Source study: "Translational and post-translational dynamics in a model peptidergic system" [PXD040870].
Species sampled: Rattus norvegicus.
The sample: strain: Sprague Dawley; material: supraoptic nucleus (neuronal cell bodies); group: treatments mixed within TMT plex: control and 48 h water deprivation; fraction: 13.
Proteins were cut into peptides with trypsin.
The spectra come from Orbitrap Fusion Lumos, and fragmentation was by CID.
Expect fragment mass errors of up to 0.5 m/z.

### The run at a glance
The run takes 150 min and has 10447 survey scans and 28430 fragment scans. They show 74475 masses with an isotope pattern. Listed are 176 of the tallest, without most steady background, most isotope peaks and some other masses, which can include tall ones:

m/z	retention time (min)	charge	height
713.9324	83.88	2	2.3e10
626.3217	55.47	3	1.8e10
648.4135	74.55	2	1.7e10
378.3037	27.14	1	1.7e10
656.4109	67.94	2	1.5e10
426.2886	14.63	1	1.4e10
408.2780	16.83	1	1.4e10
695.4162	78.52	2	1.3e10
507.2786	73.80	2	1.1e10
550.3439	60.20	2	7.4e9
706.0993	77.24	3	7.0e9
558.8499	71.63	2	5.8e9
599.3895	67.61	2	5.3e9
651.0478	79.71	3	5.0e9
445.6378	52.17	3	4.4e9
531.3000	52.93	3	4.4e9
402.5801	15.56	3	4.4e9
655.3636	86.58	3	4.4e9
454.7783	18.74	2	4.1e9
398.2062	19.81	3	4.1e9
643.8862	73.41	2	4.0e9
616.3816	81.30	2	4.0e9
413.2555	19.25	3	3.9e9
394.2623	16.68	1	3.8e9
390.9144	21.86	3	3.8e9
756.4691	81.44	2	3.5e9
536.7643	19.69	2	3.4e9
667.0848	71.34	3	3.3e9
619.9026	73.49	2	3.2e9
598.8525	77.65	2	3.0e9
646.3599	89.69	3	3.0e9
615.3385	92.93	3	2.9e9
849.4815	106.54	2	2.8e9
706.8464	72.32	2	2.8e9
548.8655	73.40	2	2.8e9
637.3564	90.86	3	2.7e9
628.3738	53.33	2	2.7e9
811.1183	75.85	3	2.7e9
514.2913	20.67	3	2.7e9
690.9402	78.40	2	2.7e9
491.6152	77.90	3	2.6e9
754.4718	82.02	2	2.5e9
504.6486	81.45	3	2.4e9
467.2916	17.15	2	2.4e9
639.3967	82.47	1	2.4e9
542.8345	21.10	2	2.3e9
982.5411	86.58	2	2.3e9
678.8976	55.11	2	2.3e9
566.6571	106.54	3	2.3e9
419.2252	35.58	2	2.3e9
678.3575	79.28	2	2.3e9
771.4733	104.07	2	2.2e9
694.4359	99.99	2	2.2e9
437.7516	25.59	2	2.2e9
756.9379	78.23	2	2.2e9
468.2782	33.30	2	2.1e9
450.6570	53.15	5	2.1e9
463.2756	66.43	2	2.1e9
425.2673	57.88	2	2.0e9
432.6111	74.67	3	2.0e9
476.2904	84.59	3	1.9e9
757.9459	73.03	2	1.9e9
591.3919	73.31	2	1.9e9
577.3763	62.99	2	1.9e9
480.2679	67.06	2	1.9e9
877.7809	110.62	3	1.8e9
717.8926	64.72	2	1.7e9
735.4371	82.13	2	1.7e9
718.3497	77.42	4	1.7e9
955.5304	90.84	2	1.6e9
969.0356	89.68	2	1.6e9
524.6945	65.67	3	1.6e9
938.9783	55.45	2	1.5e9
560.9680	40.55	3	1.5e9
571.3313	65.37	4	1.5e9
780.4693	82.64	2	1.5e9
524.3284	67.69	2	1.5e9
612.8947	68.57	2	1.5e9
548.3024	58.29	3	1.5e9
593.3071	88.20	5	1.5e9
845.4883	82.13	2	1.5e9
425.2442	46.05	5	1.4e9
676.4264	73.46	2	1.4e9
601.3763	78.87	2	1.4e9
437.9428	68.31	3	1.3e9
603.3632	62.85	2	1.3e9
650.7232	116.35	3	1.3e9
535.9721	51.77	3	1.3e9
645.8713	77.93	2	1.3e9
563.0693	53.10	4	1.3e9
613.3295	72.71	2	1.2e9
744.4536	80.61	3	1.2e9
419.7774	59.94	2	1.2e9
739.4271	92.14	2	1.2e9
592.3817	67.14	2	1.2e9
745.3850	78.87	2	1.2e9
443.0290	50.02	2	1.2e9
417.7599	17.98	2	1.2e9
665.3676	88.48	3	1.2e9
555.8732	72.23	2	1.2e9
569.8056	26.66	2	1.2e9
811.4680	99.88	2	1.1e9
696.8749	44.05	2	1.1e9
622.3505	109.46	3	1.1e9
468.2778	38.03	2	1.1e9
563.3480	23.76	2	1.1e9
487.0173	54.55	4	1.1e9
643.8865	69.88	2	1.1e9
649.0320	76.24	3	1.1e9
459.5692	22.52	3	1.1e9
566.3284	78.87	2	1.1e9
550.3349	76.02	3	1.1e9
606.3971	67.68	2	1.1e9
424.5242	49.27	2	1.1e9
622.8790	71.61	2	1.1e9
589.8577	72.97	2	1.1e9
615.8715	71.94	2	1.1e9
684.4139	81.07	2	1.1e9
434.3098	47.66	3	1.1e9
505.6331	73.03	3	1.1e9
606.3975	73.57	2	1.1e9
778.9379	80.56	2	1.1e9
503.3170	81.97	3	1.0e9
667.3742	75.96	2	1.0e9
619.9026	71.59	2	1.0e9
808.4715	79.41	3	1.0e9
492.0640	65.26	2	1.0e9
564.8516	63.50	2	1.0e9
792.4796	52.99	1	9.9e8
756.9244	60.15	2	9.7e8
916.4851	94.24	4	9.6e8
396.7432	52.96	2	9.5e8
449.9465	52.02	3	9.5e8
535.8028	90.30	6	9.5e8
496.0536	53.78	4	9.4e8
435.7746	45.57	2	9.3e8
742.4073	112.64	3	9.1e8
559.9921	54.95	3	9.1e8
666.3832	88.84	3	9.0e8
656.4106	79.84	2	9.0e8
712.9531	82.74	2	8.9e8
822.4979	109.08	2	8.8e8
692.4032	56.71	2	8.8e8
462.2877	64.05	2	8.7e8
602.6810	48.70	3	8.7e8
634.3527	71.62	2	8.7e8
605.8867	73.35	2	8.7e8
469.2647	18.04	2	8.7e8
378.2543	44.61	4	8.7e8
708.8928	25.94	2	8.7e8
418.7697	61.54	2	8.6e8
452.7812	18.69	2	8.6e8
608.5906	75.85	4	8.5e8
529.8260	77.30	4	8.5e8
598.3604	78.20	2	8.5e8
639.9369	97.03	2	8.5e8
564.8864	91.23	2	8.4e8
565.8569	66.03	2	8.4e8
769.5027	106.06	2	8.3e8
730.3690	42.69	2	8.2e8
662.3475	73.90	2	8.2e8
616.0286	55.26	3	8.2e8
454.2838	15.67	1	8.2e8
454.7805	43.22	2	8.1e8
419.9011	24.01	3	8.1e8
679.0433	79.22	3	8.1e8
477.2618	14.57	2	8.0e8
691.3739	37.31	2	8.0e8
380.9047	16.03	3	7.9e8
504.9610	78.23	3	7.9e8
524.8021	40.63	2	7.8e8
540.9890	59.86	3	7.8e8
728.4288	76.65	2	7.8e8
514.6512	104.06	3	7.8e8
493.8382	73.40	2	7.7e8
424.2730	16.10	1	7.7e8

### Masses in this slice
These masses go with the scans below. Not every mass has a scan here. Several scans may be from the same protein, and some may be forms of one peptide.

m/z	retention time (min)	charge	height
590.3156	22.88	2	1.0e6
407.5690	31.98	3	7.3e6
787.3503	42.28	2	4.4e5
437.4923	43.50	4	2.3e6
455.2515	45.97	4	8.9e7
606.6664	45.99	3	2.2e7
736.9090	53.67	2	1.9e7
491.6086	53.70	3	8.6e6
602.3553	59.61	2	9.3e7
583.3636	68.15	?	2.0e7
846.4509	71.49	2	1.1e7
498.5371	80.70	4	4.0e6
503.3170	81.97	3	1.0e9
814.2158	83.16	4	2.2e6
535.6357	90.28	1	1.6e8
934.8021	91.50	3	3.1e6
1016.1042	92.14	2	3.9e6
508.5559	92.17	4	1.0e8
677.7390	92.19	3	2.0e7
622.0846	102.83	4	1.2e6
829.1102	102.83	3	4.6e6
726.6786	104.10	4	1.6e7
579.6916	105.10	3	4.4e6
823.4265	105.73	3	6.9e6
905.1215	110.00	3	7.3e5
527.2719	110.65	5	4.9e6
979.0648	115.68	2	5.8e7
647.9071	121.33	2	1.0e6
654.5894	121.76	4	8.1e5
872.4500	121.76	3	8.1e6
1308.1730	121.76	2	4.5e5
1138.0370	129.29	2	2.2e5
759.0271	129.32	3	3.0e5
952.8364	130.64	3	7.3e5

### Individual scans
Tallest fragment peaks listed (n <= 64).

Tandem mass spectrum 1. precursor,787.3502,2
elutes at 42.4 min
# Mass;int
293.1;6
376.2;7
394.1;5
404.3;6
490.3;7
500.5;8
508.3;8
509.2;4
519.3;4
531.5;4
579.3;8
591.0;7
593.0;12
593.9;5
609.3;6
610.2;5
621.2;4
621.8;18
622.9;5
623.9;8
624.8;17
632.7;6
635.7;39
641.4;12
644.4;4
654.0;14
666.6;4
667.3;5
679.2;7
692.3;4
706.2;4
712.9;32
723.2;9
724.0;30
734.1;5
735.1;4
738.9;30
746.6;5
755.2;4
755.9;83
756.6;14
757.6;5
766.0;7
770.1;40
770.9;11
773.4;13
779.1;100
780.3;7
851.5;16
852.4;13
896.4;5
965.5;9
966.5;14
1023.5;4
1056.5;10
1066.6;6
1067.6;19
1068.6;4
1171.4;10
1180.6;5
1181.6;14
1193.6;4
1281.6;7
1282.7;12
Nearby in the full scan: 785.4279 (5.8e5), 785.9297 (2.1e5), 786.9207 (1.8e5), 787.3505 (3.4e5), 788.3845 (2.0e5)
Fragment matches:
m/z 851.5: b5
m/z 723.2: y6
m/z 965.5: b6
m/z 508.3: y4
m/z 1281.6: b9
m/z 490.3: y4-H2O
m/z 679.2: b3
m/z 1066.6: b7
m/z 293.1: y2
m/z 609.3: y5
m/z 404.3: b1
m/z 394.1: y3
m/z 1180.6: b8
m/z 519.3: b2
m/z 706.2: y6-NH3
m/z 509.2: y4 iso1
Candidates, best first:
  (tmtpro)-VDC(cam)TANTNTC(cam)N - 99%
Source protein: Protein disulfide-isomerase A3 (Pdia3, P11598)

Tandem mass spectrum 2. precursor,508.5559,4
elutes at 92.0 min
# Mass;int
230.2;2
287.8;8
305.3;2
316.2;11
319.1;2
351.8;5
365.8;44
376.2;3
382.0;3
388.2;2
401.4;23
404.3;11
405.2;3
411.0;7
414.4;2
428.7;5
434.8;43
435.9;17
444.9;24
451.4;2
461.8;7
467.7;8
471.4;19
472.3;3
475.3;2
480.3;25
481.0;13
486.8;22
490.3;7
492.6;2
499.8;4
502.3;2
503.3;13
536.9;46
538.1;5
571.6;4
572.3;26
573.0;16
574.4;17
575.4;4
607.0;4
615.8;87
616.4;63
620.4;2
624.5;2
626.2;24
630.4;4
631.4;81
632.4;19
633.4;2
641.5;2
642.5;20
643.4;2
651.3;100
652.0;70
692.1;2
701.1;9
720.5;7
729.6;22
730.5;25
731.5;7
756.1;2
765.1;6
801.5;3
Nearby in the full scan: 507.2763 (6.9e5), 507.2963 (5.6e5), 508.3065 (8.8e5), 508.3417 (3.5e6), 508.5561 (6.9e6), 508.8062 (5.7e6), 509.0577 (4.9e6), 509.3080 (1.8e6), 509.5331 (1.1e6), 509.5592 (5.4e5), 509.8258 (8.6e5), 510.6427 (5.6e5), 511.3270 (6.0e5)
Fragment matches:
m/z 651.3: y9++
m/z 615.8: y8++
m/z 631.4: b4
m/z 536.9: b9++
m/z 365.8: b5++
m/z 434.8: y9+++
m/z 572.3: y7++ or b10++
m/z 480.3: b8++ or y5++
m/z 730.5: b5
m/z 626.2: b13+++
m/z 444.9: b7++ or y4++
m/z 729.6: y11++
m/z 486.8: y11+++
m/z 642.5: y9-H2O++
m/z 632.4: b4 iso1
m/z 574.4: b3
m/z 503.3: b2
m/z 404.3: b1
m/z 316.2: b4++
m/z 701.1: y10++
m/z 467.7: y10+++
m/z 731.5: b5 iso1
m/z 765.1: y12++
m/z 575.4: b3 iso1
m/z 405.2: b1 iso1
m/z 801.5: b6
m/z 319.1: y2
Candidates, best first:
  (tmtpro)-VVAGVASALAHK(tmtpro)YH - 99%
Source protein: Hemoglobin subunit beta-1 (Hbb, P02091) (or a close relative)

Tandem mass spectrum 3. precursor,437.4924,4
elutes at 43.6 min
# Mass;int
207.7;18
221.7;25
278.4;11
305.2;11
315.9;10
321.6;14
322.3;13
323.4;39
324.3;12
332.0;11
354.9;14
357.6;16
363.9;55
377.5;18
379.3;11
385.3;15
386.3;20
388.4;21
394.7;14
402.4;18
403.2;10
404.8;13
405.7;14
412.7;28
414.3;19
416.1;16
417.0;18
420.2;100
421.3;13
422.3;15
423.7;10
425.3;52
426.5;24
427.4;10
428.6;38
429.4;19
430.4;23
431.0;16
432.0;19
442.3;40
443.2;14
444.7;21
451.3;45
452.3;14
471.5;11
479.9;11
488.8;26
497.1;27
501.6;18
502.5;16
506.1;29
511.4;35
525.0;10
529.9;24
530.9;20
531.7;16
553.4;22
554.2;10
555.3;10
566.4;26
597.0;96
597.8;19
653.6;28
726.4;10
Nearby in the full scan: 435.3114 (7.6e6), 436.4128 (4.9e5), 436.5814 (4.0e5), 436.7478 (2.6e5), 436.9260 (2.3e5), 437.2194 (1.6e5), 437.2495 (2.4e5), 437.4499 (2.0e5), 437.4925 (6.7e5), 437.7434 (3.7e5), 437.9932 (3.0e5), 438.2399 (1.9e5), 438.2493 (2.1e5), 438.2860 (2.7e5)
Fragment matches:
m/z 597.0: y7++
m/z 363.9: y3++
m/z 451.3: y1
m/z 442.3: b1
m/z 511.4: b6++
m/z 653.6: y8++
m/z 488.8: y5++
m/z 566.4: y2
m/z 553.4: y6++
m/z 386.3: b4++
m/z 414.3: a1
m/z 452.3: y1 iso1
m/z 443.2: b1 iso1
m/z 278.4: b2++
m/z 555.3: b2
m/z 726.4: y3
Candidates, best first:
  (tmtpro)-HLSELHC(cam)DK(tmtpro) - 99%
Source protein: Hemoglobin subunit beta-1 (Hbb, P02091) (or a close relative)

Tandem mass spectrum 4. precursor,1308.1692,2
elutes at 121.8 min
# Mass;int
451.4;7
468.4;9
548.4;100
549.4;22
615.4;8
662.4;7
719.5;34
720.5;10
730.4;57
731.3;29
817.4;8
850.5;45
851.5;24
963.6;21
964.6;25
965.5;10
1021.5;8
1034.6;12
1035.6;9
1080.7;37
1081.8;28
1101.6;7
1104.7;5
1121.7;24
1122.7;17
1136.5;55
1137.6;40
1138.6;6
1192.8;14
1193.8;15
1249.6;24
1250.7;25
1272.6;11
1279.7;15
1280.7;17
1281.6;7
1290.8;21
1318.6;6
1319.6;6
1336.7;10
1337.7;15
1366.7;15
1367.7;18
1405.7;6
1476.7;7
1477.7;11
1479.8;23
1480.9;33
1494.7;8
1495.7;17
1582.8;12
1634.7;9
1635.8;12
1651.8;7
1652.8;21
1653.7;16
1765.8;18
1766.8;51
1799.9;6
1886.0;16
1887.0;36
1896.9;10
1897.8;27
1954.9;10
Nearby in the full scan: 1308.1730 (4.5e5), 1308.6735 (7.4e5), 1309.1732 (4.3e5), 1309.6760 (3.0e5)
Fragment matches:
m/z 548.4: y2
m/z 730.4: b3
m/z 1136.5: b7
m/z 850.5: y5
m/z 1137.6: b7 iso1
m/z 719.5: y4
m/z 731.3: b3 iso1
m/z 964.6: b5
m/z 851.5: y5 iso1
m/z 1249.6: b8
m/z 1121.7: y8
m/z 1479.8: y12
m/z 549.4: y2 iso1
m/z 963.6: y6
m/z 1652.8: b13
m/z 1765.8: b14
m/z 1122.7: y8 iso1
m/z 1886.0: y16
m/z 1653.7: b13 iso1
m/z 1366.7: y11
m/z 1279.7: y10
m/z 1192.8: y9
m/z 1034.6: y7
m/z 1336.7: b9
m/z 720.5: y4 iso1
m/z 965.5: b5 iso1
m/z 1896.9: b15
m/z 1035.6: y7 iso1
m/z 468.4: b1
m/z 1634.7: b13-H2O
m/z 1021.5: b6
m/z 817.4: b4
m/z 1494.7: b11
m/z 615.4: b2
m/z 451.4: y1
m/z 1651.8: y14
m/z 1476.7: b11-H2O
m/z 662.4: y3
m/z 1319.6: b9-NH3
m/z 1318.6: b9-H2O
m/z 1405.7: b10-H2O
m/z 1104.7: y8-NH3
Candidates, best first:
  (tmtpro)-YFDSFGDLSSASAIMGNPK(tmtpro) - 99%
Source protein: Hemoglobin subunit beta-1 (Hbb, P02091) (or a close relative)

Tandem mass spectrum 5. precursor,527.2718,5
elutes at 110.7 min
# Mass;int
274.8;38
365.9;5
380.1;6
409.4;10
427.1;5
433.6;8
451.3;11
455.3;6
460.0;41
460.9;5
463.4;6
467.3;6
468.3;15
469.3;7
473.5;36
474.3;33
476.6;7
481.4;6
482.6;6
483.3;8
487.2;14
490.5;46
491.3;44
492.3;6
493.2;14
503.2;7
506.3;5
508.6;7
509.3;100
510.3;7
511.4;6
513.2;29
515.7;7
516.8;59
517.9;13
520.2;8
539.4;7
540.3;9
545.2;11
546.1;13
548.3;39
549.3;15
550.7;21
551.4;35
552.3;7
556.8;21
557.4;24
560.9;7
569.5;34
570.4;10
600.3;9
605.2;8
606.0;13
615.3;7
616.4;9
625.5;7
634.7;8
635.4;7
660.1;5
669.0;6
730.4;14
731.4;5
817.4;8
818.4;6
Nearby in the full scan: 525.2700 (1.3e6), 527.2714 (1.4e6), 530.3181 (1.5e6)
Fragment matches:
m/z 490.5: y6++
m/z 548.3: y2
m/z 274.8: y2++
m/z 569.5: y8++
m/z 468.3: b1
m/z 549.3: y2 iso1
m/z 730.4: b3
m/z 451.3: y1
m/z 409.4: b4++
m/z 817.4: b4
m/z 615.3: b2
m/z 731.4: b3 iso1
Candidates, best first:
  (tmtpro)-YFDSFGDLSSASAIM(ox)GNPK(tmtpro) picked at isotope +1 - 99%
Source protein: Hemoglobin subunit beta-1 (Hbb, P02091) (or a close relative)

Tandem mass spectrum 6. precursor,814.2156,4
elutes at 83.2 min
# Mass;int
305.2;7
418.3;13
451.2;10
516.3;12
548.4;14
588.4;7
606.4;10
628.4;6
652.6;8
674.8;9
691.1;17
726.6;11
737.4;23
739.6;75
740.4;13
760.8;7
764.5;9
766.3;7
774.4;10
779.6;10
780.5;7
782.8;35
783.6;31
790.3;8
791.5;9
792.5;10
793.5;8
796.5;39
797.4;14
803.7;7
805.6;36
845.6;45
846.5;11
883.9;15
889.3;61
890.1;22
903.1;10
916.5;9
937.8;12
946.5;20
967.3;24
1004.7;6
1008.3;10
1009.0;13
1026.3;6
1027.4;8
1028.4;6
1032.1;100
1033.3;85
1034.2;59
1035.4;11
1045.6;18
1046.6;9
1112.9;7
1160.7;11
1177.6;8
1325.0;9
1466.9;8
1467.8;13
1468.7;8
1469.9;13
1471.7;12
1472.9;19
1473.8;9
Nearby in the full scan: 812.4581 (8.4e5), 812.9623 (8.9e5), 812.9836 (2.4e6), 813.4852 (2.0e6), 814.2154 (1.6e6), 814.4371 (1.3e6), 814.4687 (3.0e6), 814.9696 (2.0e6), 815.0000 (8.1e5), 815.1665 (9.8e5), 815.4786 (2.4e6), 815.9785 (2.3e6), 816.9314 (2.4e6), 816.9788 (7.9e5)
Fragment matches:
m/z 739.6: b9++
m/z 889.3: y14++
m/z 845.6: b11++ or b6
m/z 782.8: y12++
m/z 737.4: y15+++
m/z 946.5: y22+++
m/z 1045.6: b8
m/z 691.1: y10++
m/z 883.9: y20+++
m/z 548.4: y2
m/z 418.3: b1
m/z 516.3: y7++ or y12-H2O+++
m/z 937.8: b13++
m/z 726.6: y11++
m/z 1160.7: y8
m/z 774.4: b5
m/z 903.1: b21+++
m/z 451.2: y1
m/z 606.4: b3
m/z 916.5: b7
m/z 1046.6: b8 iso1
m/z 1325.0: y20++
m/z 588.4: b3-H2O
Candidates, best first:
  (tmtpro)-LTSPAAAEK(tmtpro)PDLAGYEAQGARPK(tmtpro) - 99%
Source protein: G-protein-signaling modulator 1 (Gpsm1, Q9R080)

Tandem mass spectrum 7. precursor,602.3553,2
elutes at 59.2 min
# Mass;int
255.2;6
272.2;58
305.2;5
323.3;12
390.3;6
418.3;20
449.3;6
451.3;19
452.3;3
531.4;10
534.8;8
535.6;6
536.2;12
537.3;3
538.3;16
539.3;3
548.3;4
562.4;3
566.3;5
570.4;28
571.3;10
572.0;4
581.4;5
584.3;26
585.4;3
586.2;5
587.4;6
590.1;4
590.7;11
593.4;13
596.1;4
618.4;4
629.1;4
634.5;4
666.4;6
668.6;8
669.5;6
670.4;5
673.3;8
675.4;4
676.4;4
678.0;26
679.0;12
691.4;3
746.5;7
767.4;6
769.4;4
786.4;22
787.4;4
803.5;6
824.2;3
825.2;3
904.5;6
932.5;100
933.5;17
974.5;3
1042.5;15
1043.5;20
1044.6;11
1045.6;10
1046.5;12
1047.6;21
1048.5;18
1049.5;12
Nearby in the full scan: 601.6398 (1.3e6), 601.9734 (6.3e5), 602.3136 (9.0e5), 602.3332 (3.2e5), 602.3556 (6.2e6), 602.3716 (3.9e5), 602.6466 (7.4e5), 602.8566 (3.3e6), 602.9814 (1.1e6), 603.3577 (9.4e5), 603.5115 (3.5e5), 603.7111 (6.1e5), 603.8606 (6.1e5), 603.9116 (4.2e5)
Fragment matches:
m/z 932.5: b7
m/z 272.2: y2
m/z 786.4: y8
m/z 418.3: b1
m/z 933.5: b7 iso1
m/z 593.4: precursor-H2O++
m/z 531.4: b2
m/z 673.3: y7
m/z 746.5: b5
m/z 255.2: y2-NH3
m/z 904.5: a7
m/z 390.3: a1
m/z 803.5: b6
m/z 586.2: y6
m/z 787.4: y8 iso1
m/z 618.4: b3
m/z 675.4: b4
m/z 769.4: y8-NH3
Candidates, best first:
  (tmtpro)-ILSGAGEPR - 99%
Source protein: Plasma membrane calcium-transporting ATPase 2 (Atp2b2, P11506)

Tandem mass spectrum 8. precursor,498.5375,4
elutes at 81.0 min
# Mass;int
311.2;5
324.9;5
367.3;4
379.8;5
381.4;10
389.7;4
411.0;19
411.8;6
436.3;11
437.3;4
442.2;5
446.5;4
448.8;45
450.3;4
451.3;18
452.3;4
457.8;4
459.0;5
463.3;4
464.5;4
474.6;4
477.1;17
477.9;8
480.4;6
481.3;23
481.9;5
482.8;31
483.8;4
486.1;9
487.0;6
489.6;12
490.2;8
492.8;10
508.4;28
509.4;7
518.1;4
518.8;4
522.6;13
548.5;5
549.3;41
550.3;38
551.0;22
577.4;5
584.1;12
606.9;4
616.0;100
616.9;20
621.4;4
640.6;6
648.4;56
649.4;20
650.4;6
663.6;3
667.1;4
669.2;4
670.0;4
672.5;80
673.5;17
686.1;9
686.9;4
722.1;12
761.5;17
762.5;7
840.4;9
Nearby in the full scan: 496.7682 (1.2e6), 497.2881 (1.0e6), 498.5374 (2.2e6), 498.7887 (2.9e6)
Fragment matches:
m/z 616.0: y8++
m/z 672.5: y9++
m/z 648.4: b3
m/z 549.3: b2
m/z 508.4: y2
m/z 649.4: b3 iso1
m/z 411.0: y8+++
m/z 451.3: y1
m/z 477.1: y6++
m/z 761.5: b4
m/z 722.1: y10++
m/z 436.3: b1
m/z 686.1: b9++
m/z 509.4: y2 iso1
m/z 762.5: b4 iso1
m/z 437.3: b1 iso1
m/z 621.4: y3
m/z 452.3: y1 iso1
Candidates, best first:
  (tmtpro)-MIVIMM(ox)GHHLGK(tmtpro) - 95%
Source protein: a variant or close relative of Hemoglobin subunit beta-1 (Hbb, P02091)

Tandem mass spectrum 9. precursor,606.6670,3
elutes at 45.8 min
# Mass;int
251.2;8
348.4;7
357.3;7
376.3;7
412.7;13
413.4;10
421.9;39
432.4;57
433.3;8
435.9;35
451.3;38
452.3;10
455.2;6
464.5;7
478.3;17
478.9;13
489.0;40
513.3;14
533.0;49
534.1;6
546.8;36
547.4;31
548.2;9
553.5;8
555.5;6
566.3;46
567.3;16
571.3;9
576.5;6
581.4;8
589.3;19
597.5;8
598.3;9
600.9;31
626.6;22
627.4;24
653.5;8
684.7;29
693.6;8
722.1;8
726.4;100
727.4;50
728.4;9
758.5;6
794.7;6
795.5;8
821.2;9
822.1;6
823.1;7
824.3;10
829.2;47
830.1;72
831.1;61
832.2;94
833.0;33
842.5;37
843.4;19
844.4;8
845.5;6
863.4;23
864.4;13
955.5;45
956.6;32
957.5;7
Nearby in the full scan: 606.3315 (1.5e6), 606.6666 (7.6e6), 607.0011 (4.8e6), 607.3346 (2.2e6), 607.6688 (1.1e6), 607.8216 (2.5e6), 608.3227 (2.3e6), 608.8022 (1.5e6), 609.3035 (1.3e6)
Compared with scan 3, this peptide measures about 71.04 Da heavier. Shared peaks include scan 3's y1, y2, y3, y5++, y6++ and y8++. Shifted by that mass, divided by the ion's charge: scan 3's b1 to 513.3 (b2 here), b4++ to 421.9 (b5++ here), b6++ to 546.8 (b7++ here).
Fragment matches:
m/z 726.4: y3
m/z 432.4: y4++
m/z 727.4: y3 iso1
m/z 566.3: y2
m/z 955.5: b6
m/z 489.0: y5++
m/z 421.9: b5++
m/z 451.3: y1
m/z 842.5: b5
m/z 546.8: b7++
m/z 435.9: y8+++
m/z 956.6: b6 iso1
m/z 600.9: precursor-H2O+++
m/z 684.7: b9++
m/z 863.4: y4
m/z 843.4: b5 iso1
m/z 478.3: b6++
m/z 567.3: y2 iso1
m/z 513.3: b2
m/z 864.4: y4 iso1
m/z 412.7: b5-H2O++
m/z 452.3: y1 iso1
m/z 598.3: a3
m/z 553.5: y6++
m/z 722.1: y9++
m/z 653.5: y8++
m/z 376.3: b1
m/z 357.3: b4++
Candidates, best first:
  (tmtpro)-AHLSELHC(cam)DK(tmtpro) - 99%
Source protein: Hemoglobin subunit beta-1 (Hbb, P02091) (or a close relative)

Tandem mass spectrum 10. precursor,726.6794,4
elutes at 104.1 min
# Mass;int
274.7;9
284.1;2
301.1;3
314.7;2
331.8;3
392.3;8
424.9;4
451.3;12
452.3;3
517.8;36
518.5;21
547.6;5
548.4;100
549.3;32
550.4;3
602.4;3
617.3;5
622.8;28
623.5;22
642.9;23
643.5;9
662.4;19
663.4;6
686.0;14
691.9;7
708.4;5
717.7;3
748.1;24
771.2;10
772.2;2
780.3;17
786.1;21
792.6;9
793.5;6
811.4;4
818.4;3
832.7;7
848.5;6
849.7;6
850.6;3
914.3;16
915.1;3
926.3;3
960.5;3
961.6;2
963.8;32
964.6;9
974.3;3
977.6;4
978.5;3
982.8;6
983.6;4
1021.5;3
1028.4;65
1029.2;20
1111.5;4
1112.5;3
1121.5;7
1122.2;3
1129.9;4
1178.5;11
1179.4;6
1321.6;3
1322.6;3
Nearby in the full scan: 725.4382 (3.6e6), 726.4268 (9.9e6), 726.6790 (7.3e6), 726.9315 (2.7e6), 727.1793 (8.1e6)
Fragment matches:
m/z 548.4: y2
m/z 1028.4: b13++
m/z 517.8: b4++
m/z 963.8: b12++
m/z 549.3: y2 iso1
m/z 622.8: b6++
m/z 662.4: y3
m/z 914.3: b11++
m/z 451.3: y1
m/z 1178.5: b15++
m/z 792.6: b9++
m/z 274.7: y2++
m/z 392.3: b1
m/z 663.4: y3 iso1
m/z 848.5: y4
m/z 977.6: y5
m/z 424.9: y4++
m/z 978.5: y5 iso1
m/z 452.3: y1 iso1
m/z 602.4: b3
m/z 960.5: y5-NH3
m/z 331.8: y3++
Candidates, best first:
  (tmtpro)-SPLK(tmtpro)PLPLEDQVEWNPK(tmtpro) picked at isotope +1 - 99%
Source protein: Lysophosphatidic acid phosphatase type 6 (Acp6, F6Q1U6)

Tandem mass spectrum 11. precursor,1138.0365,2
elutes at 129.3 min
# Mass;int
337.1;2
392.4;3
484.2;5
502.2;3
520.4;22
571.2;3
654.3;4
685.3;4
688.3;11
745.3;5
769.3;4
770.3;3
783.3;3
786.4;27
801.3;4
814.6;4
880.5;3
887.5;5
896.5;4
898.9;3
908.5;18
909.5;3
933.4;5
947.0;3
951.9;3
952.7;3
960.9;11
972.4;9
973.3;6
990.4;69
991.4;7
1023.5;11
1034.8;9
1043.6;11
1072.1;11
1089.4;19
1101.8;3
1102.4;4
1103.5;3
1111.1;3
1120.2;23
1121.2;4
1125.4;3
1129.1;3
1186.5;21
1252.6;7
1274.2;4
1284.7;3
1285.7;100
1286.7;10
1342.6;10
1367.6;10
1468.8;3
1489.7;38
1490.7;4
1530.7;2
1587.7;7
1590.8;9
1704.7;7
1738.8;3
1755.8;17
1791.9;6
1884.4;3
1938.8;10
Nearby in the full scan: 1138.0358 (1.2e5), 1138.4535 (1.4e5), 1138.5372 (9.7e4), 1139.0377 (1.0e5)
Fragment matches:
m/z 1285.7: b9
m/z 990.4: y9
m/z 1489.7: b11
m/z 786.4: y7
m/z 520.4: b2
m/z 1186.5: b8
m/z 1089.4: y10
m/z 908.5: b6
m/z 1755.8: y16
m/z 688.3: b4
m/z 1023.5: b7
m/z 1367.6: y12
m/z 1342.6: b10
m/z 1938.8: b15
m/z 1286.7: b9 iso1
m/z 1590.8: b12
m/z 972.4: y9-H2O
m/z 991.4: y9 iso1
m/z 1587.7: y14
m/z 1704.7: b13
m/z 1252.6: y11
m/z 1791.9: b14
m/z 484.2: y4
m/z 745.3: b5
m/z 933.4: y8
m/z 769.3: y7-NH3
m/z 685.3: y6
m/z 1490.7: b11 iso1
m/z 571.2: y5
m/z 392.4: b1
m/z 1129.1: precursor-H2O++
m/z 909.5: b6 iso1
m/z 502.2: b2-H2O
m/z 770.3: y7-NH3 iso1
m/z 1738.8: y16-NH3
m/z 880.5: a6
m/z 1530.7: y13
m/z 337.1: y3
Candidates, best first:
  (tmtpro)-SQPAGYDYVGFTNSFFGN - 99%
Source protein: Spectrin alpha chain, erythrocytic 1 (Spta1, D4A678)

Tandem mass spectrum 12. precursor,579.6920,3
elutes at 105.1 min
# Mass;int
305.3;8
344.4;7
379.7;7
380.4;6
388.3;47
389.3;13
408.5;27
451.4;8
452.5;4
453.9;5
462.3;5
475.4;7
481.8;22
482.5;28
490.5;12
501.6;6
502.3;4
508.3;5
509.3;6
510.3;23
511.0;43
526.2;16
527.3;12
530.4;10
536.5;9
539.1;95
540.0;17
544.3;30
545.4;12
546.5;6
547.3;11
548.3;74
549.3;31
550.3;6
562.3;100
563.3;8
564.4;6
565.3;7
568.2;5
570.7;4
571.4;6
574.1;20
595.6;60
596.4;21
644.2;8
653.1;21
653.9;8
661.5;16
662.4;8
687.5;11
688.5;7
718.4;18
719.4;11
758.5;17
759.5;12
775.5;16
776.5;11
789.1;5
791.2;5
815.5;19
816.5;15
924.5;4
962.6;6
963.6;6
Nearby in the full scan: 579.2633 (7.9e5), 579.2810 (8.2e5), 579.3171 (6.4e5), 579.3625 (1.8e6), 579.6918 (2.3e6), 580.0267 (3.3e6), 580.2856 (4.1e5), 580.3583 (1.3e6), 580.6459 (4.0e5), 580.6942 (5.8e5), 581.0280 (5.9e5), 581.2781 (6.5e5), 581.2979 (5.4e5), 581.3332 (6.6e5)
Fragment matches:
m/z 539.1: b9++
m/z 548.3: y2
m/z 595.6: b10++
m/z 388.3: y5++
m/z 549.3: y2 iso1
m/z 408.5: b6++
m/z 510.3: b8++
m/z 815.5: b6
m/z 718.4: y4
m/z 758.5: b5 or y5-NH3
m/z 661.5: y3
m/z 775.5: y5
m/z 490.5: y7++
m/z 719.4: y4 iso1
m/z 687.5: b4
m/z 451.4: y1
m/z 662.4: y3 iso1
m/z 644.2: b11++
m/z 475.4: b2
m/z 962.6: b7
Candidates, best first:
  (tmtpro)-AVVLAGFGGLN(-nh3)K(tmtpro) - 75%
Source protein: Vesicle amine transport 1-like (Vat1l, M0R3N4), if the peptide is right

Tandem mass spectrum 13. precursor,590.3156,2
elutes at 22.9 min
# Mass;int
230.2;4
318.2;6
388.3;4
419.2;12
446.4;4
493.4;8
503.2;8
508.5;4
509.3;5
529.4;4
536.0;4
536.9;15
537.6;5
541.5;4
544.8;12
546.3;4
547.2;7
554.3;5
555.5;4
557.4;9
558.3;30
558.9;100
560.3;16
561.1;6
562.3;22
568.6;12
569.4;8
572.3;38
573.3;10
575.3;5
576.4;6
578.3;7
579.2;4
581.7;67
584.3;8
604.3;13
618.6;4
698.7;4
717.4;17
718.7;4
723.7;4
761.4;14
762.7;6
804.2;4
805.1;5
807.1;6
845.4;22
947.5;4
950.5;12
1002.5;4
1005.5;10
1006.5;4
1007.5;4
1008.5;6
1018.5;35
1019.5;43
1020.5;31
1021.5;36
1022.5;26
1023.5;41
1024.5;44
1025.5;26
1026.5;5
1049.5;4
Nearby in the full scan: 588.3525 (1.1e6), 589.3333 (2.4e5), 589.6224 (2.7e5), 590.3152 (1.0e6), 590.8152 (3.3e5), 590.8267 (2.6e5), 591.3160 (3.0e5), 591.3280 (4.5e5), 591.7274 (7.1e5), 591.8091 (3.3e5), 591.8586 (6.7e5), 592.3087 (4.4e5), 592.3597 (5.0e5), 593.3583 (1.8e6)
Fragment matches:
m/z 581.7: precursor-H2O++
m/z 558.3: y4-H2O
m/z 845.4: b5
m/z 717.4: b4
m/z 761.4: y6
m/z 604.3: b3
m/z 419.2: b1
m/z 1005.5: b6
m/z 318.2: y2-NH3
m/z 1006.5: b6 iso1
Candidates, best first:
  (tmtpro)-NGQLQC(cam)R - 95%
Source protein: Protocadherin 17 (Predicted) (Pcdh17, A6HU20)

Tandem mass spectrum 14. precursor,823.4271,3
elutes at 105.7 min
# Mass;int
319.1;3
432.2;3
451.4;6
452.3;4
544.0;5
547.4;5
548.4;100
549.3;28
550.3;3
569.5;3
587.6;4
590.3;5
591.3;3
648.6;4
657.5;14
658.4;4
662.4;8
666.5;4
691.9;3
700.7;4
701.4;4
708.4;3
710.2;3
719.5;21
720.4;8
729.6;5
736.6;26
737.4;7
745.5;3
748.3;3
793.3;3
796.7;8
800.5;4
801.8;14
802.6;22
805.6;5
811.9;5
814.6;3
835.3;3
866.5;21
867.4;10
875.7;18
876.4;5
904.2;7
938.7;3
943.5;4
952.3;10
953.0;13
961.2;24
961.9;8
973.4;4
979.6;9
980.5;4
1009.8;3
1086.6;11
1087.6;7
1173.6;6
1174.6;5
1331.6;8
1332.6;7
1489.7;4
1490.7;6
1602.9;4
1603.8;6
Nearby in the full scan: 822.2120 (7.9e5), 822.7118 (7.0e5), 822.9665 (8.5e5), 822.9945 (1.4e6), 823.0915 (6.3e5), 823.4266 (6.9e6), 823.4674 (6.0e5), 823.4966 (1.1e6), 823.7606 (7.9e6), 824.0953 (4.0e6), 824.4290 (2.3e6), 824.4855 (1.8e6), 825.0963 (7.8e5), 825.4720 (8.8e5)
Against scan 4, this peptide measures about 147.06 Da lighter. The peaks in common include scan 4's y1, y2, y3 and y4.
Fragment matches:
m/z 548.4: y2
m/z 736.6: b12-H2O++
m/z 961.2: b16++
m/z 866.5: y5
m/z 719.5: y4
m/z 875.7: b14++
m/z 801.8: b13++
m/z 657.5: b10-H2O++
m/z 1086.6: b7
m/z 867.4: y5 iso1
m/z 979.6: y6
m/z 662.4: y3
m/z 1331.6: b10
m/z 720.4: y4 iso1
m/z 1087.6: b7 iso1
m/z 1332.6: b10 iso1
m/z 1173.6: b8
m/z 451.4: y1
m/z 1174.6: b8 iso1
m/z 980.5: y6 iso1
m/z 973.4: b6
m/z 1602.9: b13
m/z 666.5: b10++
m/z 648.6: y10++
m/z 1489.7: b12
m/z 748.3: y12++
m/z 745.5: b12++
m/z 569.5: y8++
m/z 691.9: y11++
Candidates, best first:
  (tmtpro)-FDSFGDLSSASAIM(ox)GNPK(tmtpro) - 99%
Source protein: Hemoglobin subunit beta-1 (Hbb, P02091) (or a close relative)

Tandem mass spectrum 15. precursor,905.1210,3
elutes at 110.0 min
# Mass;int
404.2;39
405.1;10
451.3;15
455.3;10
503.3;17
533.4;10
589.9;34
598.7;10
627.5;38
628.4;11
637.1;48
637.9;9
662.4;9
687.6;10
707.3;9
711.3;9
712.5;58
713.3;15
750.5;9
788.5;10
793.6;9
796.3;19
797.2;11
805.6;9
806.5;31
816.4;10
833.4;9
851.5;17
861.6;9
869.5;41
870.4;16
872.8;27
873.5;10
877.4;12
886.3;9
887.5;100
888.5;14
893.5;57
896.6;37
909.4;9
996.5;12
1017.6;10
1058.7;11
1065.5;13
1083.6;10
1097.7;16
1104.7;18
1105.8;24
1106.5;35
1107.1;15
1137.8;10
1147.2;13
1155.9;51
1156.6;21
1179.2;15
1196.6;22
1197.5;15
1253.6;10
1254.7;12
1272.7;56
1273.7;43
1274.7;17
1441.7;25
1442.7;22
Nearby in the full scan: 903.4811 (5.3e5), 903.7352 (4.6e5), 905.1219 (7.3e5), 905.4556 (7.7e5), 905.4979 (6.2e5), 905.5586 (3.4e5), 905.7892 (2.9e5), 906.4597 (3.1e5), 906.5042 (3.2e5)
Fragment matches:
m/z 887.5: y7-NH3
m/z 712.5: b11-H2O++
m/z 1272.7: y11
m/z 1155.9: b19++
m/z 637.1: y11++
m/z 1273.7: y11 iso1
m/z 404.2: y3
m/z 627.5: b9++
m/z 896.6: b15-H2O++
m/z 1106.5: b18++
m/z 1441.7: b11
m/z 1442.7: b11 iso1
m/z 1196.6: b8
m/z 796.3: b4
m/z 1104.7: y9
m/z 503.3: y4
m/z 1197.5: b8 iso1
m/z 888.5: y7-NH3 iso1
m/z 1065.5: b7-H2O
m/z 996.5: b6
m/z 1254.7: y11-H2O
m/z 797.2: b4 iso1
m/z 405.1: y3 iso1
m/z 1083.6: b7
m/z 1253.6: b9
m/z 687.6: y12++
m/z 1017.6: y8
m/z 909.4: b5
m/z 805.6: b13++
Candidates, best first:
  (tmtpro)-SC(cam)EDLSSLGSTPASLC(cam)QLVTQR - 99%
Source protein: NLR family member X1 (Nlrx1, Q5FVQ8)

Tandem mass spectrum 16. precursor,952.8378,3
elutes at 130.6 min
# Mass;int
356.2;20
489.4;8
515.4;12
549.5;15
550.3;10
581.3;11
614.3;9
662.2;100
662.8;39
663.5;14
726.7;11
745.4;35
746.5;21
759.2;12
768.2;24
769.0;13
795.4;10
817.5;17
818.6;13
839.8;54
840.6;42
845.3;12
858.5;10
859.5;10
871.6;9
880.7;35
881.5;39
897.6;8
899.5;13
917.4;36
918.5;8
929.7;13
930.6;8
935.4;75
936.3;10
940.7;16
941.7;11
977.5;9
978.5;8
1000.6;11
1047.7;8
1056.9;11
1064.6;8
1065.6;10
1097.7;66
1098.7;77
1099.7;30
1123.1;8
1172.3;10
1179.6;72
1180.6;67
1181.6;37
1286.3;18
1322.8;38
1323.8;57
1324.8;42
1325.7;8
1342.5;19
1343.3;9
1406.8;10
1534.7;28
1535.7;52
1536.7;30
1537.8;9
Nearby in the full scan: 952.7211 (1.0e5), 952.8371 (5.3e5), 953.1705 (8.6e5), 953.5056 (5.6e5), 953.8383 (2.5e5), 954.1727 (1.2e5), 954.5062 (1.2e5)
Fragment matches:
m/z 662.2: y13++
m/z 1179.6: b9
m/z 1180.6: b9 iso1
m/z 1097.7: y10
m/z 839.8: y16++
m/z 1322.8: y13
m/z 880.7: b15++
m/z 745.4: y6
m/z 1534.7: b12
m/z 768.2: b12++
m/z 746.5: y6 iso1
m/z 817.5: b6
m/z 940.7: y18++
m/z 549.5: y10++
m/z 929.7: y8
m/z 845.3: b14++
m/z 515.4: y4
m/z 1000.6: y9
m/z 726.7: y14++
m/z 1056.9: b19++
m/z 858.5: y7
m/z 977.5: b7
m/z 614.3: y5
m/z 871.6: b15-H2O++
m/z 1047.7: b19-H2O++
m/z 489.4: b2
m/z 1064.6: b8
m/z 930.6: y8 iso1
Candidates, best first:
  (tmtpro)-LAGTGLC(cam)SDPEEPGAPAAIMVNLLR - 99%
Source protein: NLR family member X1 (Nlrx1, Q5FVQ8)

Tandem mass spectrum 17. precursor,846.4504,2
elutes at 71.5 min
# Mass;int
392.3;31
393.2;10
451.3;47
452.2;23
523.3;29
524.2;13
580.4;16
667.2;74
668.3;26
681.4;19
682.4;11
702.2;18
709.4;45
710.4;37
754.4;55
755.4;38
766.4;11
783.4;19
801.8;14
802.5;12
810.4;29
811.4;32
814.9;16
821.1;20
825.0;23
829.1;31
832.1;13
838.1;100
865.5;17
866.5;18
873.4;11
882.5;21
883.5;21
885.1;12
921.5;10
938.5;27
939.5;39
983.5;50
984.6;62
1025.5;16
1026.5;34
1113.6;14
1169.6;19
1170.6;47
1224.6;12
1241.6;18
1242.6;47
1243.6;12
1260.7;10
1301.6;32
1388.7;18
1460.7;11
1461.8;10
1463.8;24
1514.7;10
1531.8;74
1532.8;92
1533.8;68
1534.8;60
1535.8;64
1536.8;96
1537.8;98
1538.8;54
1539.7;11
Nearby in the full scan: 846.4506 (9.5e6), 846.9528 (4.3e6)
Fragment matches:
m/z 667.2: y3
m/z 754.4: y4
m/z 983.5: y6
m/z 451.3: y1
m/z 709.4: b3
m/z 392.3: b1
m/z 810.4: b4
m/z 523.3: b2
m/z 938.5: b5
m/z 668.3: y3 iso1
m/z 882.5: y5
m/z 681.4: a3
m/z 1169.6: y7
m/z 1241.6: b8
m/z 865.5: y5-NH3
m/z 580.4: y2
m/z 1025.5: b6
m/z 524.2: b2 iso1
m/z 1224.6: b8-NH3
m/z 393.2: b1 iso1
m/z 921.5: b5-NH3
Candidates, best first:
  (tmtpro)-SMWTQSSEK(tmtpro) - 99%
Source protein: MICOS complex subunit (Apool, A6IV95)

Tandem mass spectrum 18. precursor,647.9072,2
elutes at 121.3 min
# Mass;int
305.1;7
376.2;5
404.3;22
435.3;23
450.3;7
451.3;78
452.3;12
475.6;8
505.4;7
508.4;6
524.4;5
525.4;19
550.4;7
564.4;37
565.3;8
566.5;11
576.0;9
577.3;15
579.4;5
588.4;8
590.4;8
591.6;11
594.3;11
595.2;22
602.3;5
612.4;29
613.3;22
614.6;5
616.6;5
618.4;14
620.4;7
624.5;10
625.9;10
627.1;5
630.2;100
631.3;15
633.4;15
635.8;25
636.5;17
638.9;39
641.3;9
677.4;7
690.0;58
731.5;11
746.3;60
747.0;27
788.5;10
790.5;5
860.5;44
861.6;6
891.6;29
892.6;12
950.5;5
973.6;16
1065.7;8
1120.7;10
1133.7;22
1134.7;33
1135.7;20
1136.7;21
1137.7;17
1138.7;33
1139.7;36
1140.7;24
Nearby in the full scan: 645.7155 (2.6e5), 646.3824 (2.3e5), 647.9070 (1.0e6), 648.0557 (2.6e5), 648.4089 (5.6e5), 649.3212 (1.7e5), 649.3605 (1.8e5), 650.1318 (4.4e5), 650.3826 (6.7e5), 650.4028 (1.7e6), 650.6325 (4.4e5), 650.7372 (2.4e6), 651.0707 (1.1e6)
Fragment matches:
m/z 860.5: b5
m/z 638.9: precursor-H2O++
m/z 564.4: y4
m/z 891.6: y7
m/z 435.3: y3
m/z 404.3: b1
m/z 973.6: b6
m/z 618.4: b3
m/z 892.6: y7 iso1
m/z 731.5: b4
m/z 1120.7: b7
m/z 590.4: a3
m/z 565.3: y4 iso1
m/z 305.1: y2-NH3
m/z 677.4: y5
m/z 505.4: b2
m/z 861.6: b5 iso1
m/z 790.5: y6
m/z 376.2: a1
Candidates, best first:
  (tmtpro)-VTILELFR - 99%
Source protein: Solute carrier family 2, facilitated glucose transporter member 1 (Slc2a1, P11167)

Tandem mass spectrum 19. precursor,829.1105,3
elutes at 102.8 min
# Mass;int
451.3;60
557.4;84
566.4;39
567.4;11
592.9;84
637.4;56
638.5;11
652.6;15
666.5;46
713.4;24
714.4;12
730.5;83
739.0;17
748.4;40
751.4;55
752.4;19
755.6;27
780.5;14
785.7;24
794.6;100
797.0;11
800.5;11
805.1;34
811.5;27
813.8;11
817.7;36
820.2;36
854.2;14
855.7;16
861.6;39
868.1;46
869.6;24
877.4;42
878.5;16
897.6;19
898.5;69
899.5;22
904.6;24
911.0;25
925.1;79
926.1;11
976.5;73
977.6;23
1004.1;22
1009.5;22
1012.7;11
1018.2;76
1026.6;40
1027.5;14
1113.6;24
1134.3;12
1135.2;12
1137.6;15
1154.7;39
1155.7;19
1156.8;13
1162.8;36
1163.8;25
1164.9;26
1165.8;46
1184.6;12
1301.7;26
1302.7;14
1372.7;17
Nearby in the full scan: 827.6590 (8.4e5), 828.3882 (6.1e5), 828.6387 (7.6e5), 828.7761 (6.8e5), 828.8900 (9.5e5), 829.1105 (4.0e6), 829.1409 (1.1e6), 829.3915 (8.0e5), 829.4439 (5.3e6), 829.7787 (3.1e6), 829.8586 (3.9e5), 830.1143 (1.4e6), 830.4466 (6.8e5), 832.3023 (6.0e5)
Fragment matches:
m/z 794.6: b11++
m/z 557.4: b7++
m/z 592.9: b8++
m/z 730.5: b10++
m/z 925.1: b13++
m/z 1018.2: b14++
m/z 976.5: b6
m/z 898.5: y4
m/z 451.3: y1
m/z 637.4: y2
m/z 751.4: y3
m/z 666.5: b9++
m/z 868.1: b12++
m/z 877.4: b5
m/z 1026.6: y5
m/z 748.4: b4
m/z 1154.7: y6
m/z 805.1: y10++
m/z 755.6: y9++
m/z 1301.7: y7
m/z 1113.6: b7
m/z 869.6: y11++
m/z 977.6: b6 iso1
m/z 899.5: y4 iso1
m/z 752.4: y3 iso1
m/z 1155.7: y6 iso1
m/z 1372.7: y8
m/z 878.5: b5 iso1
m/z 1137.6: y6-NH3
m/z 1302.7: y7 iso1
m/z 1027.5: y5 iso1
m/z 1184.6: b8
m/z 638.5: y2 iso1
Candidates, best first:
  (tmtpro)-SQLDEVHAFQQFNWK(tmtpro) - 99%
Source protein: Spectrin alpha chain, erythrocytic 1 (Spta1, D4A678)

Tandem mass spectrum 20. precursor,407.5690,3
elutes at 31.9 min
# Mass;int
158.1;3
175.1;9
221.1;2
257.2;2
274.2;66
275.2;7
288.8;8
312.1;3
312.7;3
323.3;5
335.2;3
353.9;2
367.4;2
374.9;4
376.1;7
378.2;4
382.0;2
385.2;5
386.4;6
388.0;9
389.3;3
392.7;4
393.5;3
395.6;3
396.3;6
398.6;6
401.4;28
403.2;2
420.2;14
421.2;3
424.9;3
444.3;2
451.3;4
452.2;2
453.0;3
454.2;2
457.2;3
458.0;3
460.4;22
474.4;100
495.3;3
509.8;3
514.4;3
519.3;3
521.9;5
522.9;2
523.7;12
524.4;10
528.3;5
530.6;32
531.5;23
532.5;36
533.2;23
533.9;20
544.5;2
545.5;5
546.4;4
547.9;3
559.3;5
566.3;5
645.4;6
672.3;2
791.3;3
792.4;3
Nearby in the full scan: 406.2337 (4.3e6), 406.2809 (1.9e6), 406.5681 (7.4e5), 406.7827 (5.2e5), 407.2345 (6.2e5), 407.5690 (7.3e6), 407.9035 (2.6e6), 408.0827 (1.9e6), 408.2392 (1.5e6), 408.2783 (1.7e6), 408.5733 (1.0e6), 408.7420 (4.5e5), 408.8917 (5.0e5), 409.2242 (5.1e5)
Fragment matches:
m/z 474.4: b5++
m/z 274.2: y2
m/z 532.5: y4
m/z 420.2: b1
m/z 523.7: b6++
m/z 175.1: y1
m/z 288.8: b2++
m/z 645.4: y5
m/z 559.3: b2-NH3
m/z 385.2: y3-H2O
m/z 323.3: y5++
m/z 158.1: y1-NH3
m/z 421.2: b1 iso1
m/z 403.2: y3
Candidates, best first:
  (tmtpro)-DRLEEVR - 90%
Source protein: Apolipoprotein E (Apoe, P02650)

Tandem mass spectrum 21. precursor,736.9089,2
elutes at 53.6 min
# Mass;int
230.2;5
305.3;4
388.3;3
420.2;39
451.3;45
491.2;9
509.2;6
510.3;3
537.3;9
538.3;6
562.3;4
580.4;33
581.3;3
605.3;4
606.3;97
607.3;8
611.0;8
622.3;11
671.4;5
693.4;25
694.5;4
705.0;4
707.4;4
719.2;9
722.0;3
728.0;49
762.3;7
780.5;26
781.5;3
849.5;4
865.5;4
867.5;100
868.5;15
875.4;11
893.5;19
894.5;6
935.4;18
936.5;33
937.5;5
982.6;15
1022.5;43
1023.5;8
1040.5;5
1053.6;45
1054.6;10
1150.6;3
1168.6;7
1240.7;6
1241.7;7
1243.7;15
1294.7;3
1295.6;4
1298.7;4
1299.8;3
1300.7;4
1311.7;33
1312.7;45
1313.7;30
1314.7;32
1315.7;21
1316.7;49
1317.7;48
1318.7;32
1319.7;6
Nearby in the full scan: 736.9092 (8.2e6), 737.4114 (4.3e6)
Fragment matches:
m/z 867.5: y5
m/z 606.3: b3
m/z 728.0: precursor-H2O++
m/z 1053.6: y7
m/z 451.3: y1
m/z 1022.5: b7
m/z 420.2: b1
m/z 580.4: y2
m/z 780.5: y4
m/z 693.4: y3
m/z 893.5: b6
m/z 868.5: y5 iso1
m/z 982.6: y6
m/z 875.4: b6-H2O
m/z 1054.6: y7 iso1
m/z 491.2: b2
m/z 607.3: b3 iso1
m/z 1023.5: b7 iso1
m/z 762.3: b5-H2O
m/z 894.5: b6 iso1
m/z 694.5: y3 iso1
m/z 865.5: a6
m/z 849.5: y5-H2O
m/z 562.3: y2-H2O
m/z 581.3: y2 iso1
m/z 781.5: y4 iso1
Candidates, best first:
  (tmtpro)-DADSSIEK(tmtpro) - 99%
Source protein: Protachykinin-1 (Tac1, P06767)

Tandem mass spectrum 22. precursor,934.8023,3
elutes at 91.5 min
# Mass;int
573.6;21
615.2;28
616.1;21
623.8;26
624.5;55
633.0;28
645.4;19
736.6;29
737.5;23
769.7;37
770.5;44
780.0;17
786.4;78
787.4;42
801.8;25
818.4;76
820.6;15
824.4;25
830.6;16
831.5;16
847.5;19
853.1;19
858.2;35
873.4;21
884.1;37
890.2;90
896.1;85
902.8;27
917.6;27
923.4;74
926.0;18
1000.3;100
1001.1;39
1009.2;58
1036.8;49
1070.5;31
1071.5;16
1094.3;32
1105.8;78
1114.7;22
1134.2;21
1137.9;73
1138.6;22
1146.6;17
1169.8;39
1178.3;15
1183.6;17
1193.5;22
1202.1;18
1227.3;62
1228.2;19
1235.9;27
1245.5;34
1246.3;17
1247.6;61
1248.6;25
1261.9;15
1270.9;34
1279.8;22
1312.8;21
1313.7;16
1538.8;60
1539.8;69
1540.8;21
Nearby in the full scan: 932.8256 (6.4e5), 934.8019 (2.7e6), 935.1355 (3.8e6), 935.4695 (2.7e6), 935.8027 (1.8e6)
Fragment matches:
m/z 896.1: b23+++
m/z 786.4: y8
m/z 923.4: y9
m/z 1137.9: y18++
m/z 1539.8: y14 iso1
m/z 1538.8: y14
m/z 1009.2: b16++
m/z 1036.8: y16++
m/z 787.4: y8 iso1
m/z 769.7: y14++
m/z 1245.5: y20++
m/z 1094.3: y17++
m/z 1070.5: y10
m/z 633.0: b10++
m/z 1235.9: b21++
m/z 873.4: y22+++
m/z 1312.8: y12
m/z 1202.1: y19++
m/z 1146.6: b9-NH3
m/z 1183.6: y11
m/z 830.6: y20+++
m/z 1071.5: y10 iso1
m/z 1313.7: y12 iso1
m/z 1178.3: b20++
m/z 820.6: y15++
Candidates, best first:
  QGGASQSDK(tmtpro)TPEELFHPLGADSQV - 99%
Source protein: Solute carrier family 2, facilitated glucose transporter member 1 (Slc2a1, P11167)

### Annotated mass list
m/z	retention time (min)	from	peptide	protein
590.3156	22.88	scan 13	(tmtpro)-NGQLQC(cam)R	Pcdh17
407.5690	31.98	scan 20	(tmtpro)-DRLEEVR	Apoe
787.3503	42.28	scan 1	(tmtpro)-VDC(cam)TANTNTC(cam)N	Pdia3
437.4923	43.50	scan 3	(tmtpro)-HLSELHC(cam)DK(tmtpro)	Hbb (or a close relative)
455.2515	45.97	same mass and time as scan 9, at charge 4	(tmtpro)-AHLSELHC(cam)DK(tmtpro)	Hbb (or a close relative)
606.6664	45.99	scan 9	(tmtpro)-AHLSELHC(cam)DK(tmtpro)	Hbb (or a close relative)
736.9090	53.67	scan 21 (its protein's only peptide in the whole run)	(tmtpro)-DADSSIEK(tmtpro)	Tac1 (rests on one peptide)
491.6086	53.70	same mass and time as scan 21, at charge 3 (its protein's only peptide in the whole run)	(tmtpro)-DADSSIEK(tmtpro)	Tac1 (rests on one peptide)
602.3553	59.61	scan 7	(tmtpro)-ILSGAGEPR	Atp2b2
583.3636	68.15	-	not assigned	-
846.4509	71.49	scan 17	(tmtpro)-SMWTQSSEK(tmtpro)	Apool
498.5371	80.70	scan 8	(tmtpro)-MIVIMM(ox)GHHLGK(tmtpro)	a variant or close relative of Hbb
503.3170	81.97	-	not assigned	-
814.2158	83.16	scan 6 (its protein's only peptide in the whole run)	(tmtpro)-LTSPAAAEK(tmtpro)PDLAGYEAQGARPK(tmtpro)	Gpsm1 (rests on one peptide)
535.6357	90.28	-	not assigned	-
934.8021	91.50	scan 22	QGGASQSDK(tmtpro)TPEELFHPLGADSQV	Slc2a1
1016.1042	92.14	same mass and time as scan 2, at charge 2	(tmtpro)-VVAGVASALAHK(tmtpro)YH	Hbb (or a close relative)
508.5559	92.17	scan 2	(tmtpro)-VVAGVASALAHK(tmtpro)YH	Hbb (or a close relative)
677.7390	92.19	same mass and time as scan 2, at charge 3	(tmtpro)-VVAGVASALAHK(tmtpro)YH	Hbb (or a close relative)
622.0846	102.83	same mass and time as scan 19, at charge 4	(tmtpro)-SQLDEVHAFQQFNWK(tmtpro)	Spta1
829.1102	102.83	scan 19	(tmtpro)-SQLDEVHAFQQFNWK(tmtpro)	Spta1
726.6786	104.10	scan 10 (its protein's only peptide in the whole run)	(tmtpro)-SPLK(tmtpro)PLPLEDQVEWNPK(tmtpro) picked at isotope +1	Acp6 (rests on one peptide)
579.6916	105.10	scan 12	(tmtpro)-AVVLAGFGGLN(-nh3)K(tmtpro) (uncertain)	Vat1l, if the peptide is right
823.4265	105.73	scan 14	(tmtpro)-FDSFGDLSSASAIM(ox)GNPK(tmtpro)	Hbb (or a close relative)
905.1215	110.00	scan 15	(tmtpro)-SC(cam)EDLSSLGSTPASLC(cam)QLVTQR	Nlrx1
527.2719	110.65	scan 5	(tmtpro)-YFDSFGDLSSASAIM(ox)GNPK(tmtpro) picked at isotope +1	Hbb (or a close relative)
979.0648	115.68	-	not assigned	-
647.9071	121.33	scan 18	(tmtpro)-VTILELFR	Slc2a1
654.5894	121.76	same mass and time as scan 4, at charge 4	(tmtpro)-YFDSFGDLSSASAIMGNPK(tmtpro)	Hbb (or a close relative)
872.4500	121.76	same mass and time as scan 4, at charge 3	(tmtpro)-YFDSFGDLSSASAIMGNPK(tmtpro)	Hbb (or a close relative)
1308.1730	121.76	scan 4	(tmtpro)-YFDSFGDLSSASAIMGNPK(tmtpro)	Hbb (or a close relative)
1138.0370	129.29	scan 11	(tmtpro)-SQPAGYDYVGFTNSFFGN	Spta1
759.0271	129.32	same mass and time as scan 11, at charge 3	(tmtpro)-SQPAGYDYVGFTNSFFGN	Spta1
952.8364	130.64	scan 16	(tmtpro)-LAGTGLC(cam)SDPEEPGAPAAIMVNLLR	Nlrx1

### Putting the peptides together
- Scans 2, 3, 4, 5, 8, 9 and 14: 6 peptides of Hemoglobin subunit beta-1 (Hbb, P02091) or of its close relatives.
- Scans 11 and 19: 2 peptides of Spectrin alpha chain, erythrocytic 1 (Spta1, D4A678). These scans cover residues 1918-1932 and 2398-2415 of its 2415 residues.
- Scans 15 and 16: 2 peptides of NLR family member X1 (Nlrx1, Q5FVQ8). These scans cover residues 196-217 and 251-275 of its 973 residues.
- Scans 18 and 22: 2 peptides of Solute carrier family 2, facilitated glucose transporter member 1 (Slc2a1, P11167). These scans cover residues 257-264 and 469-492 of its 492 residues.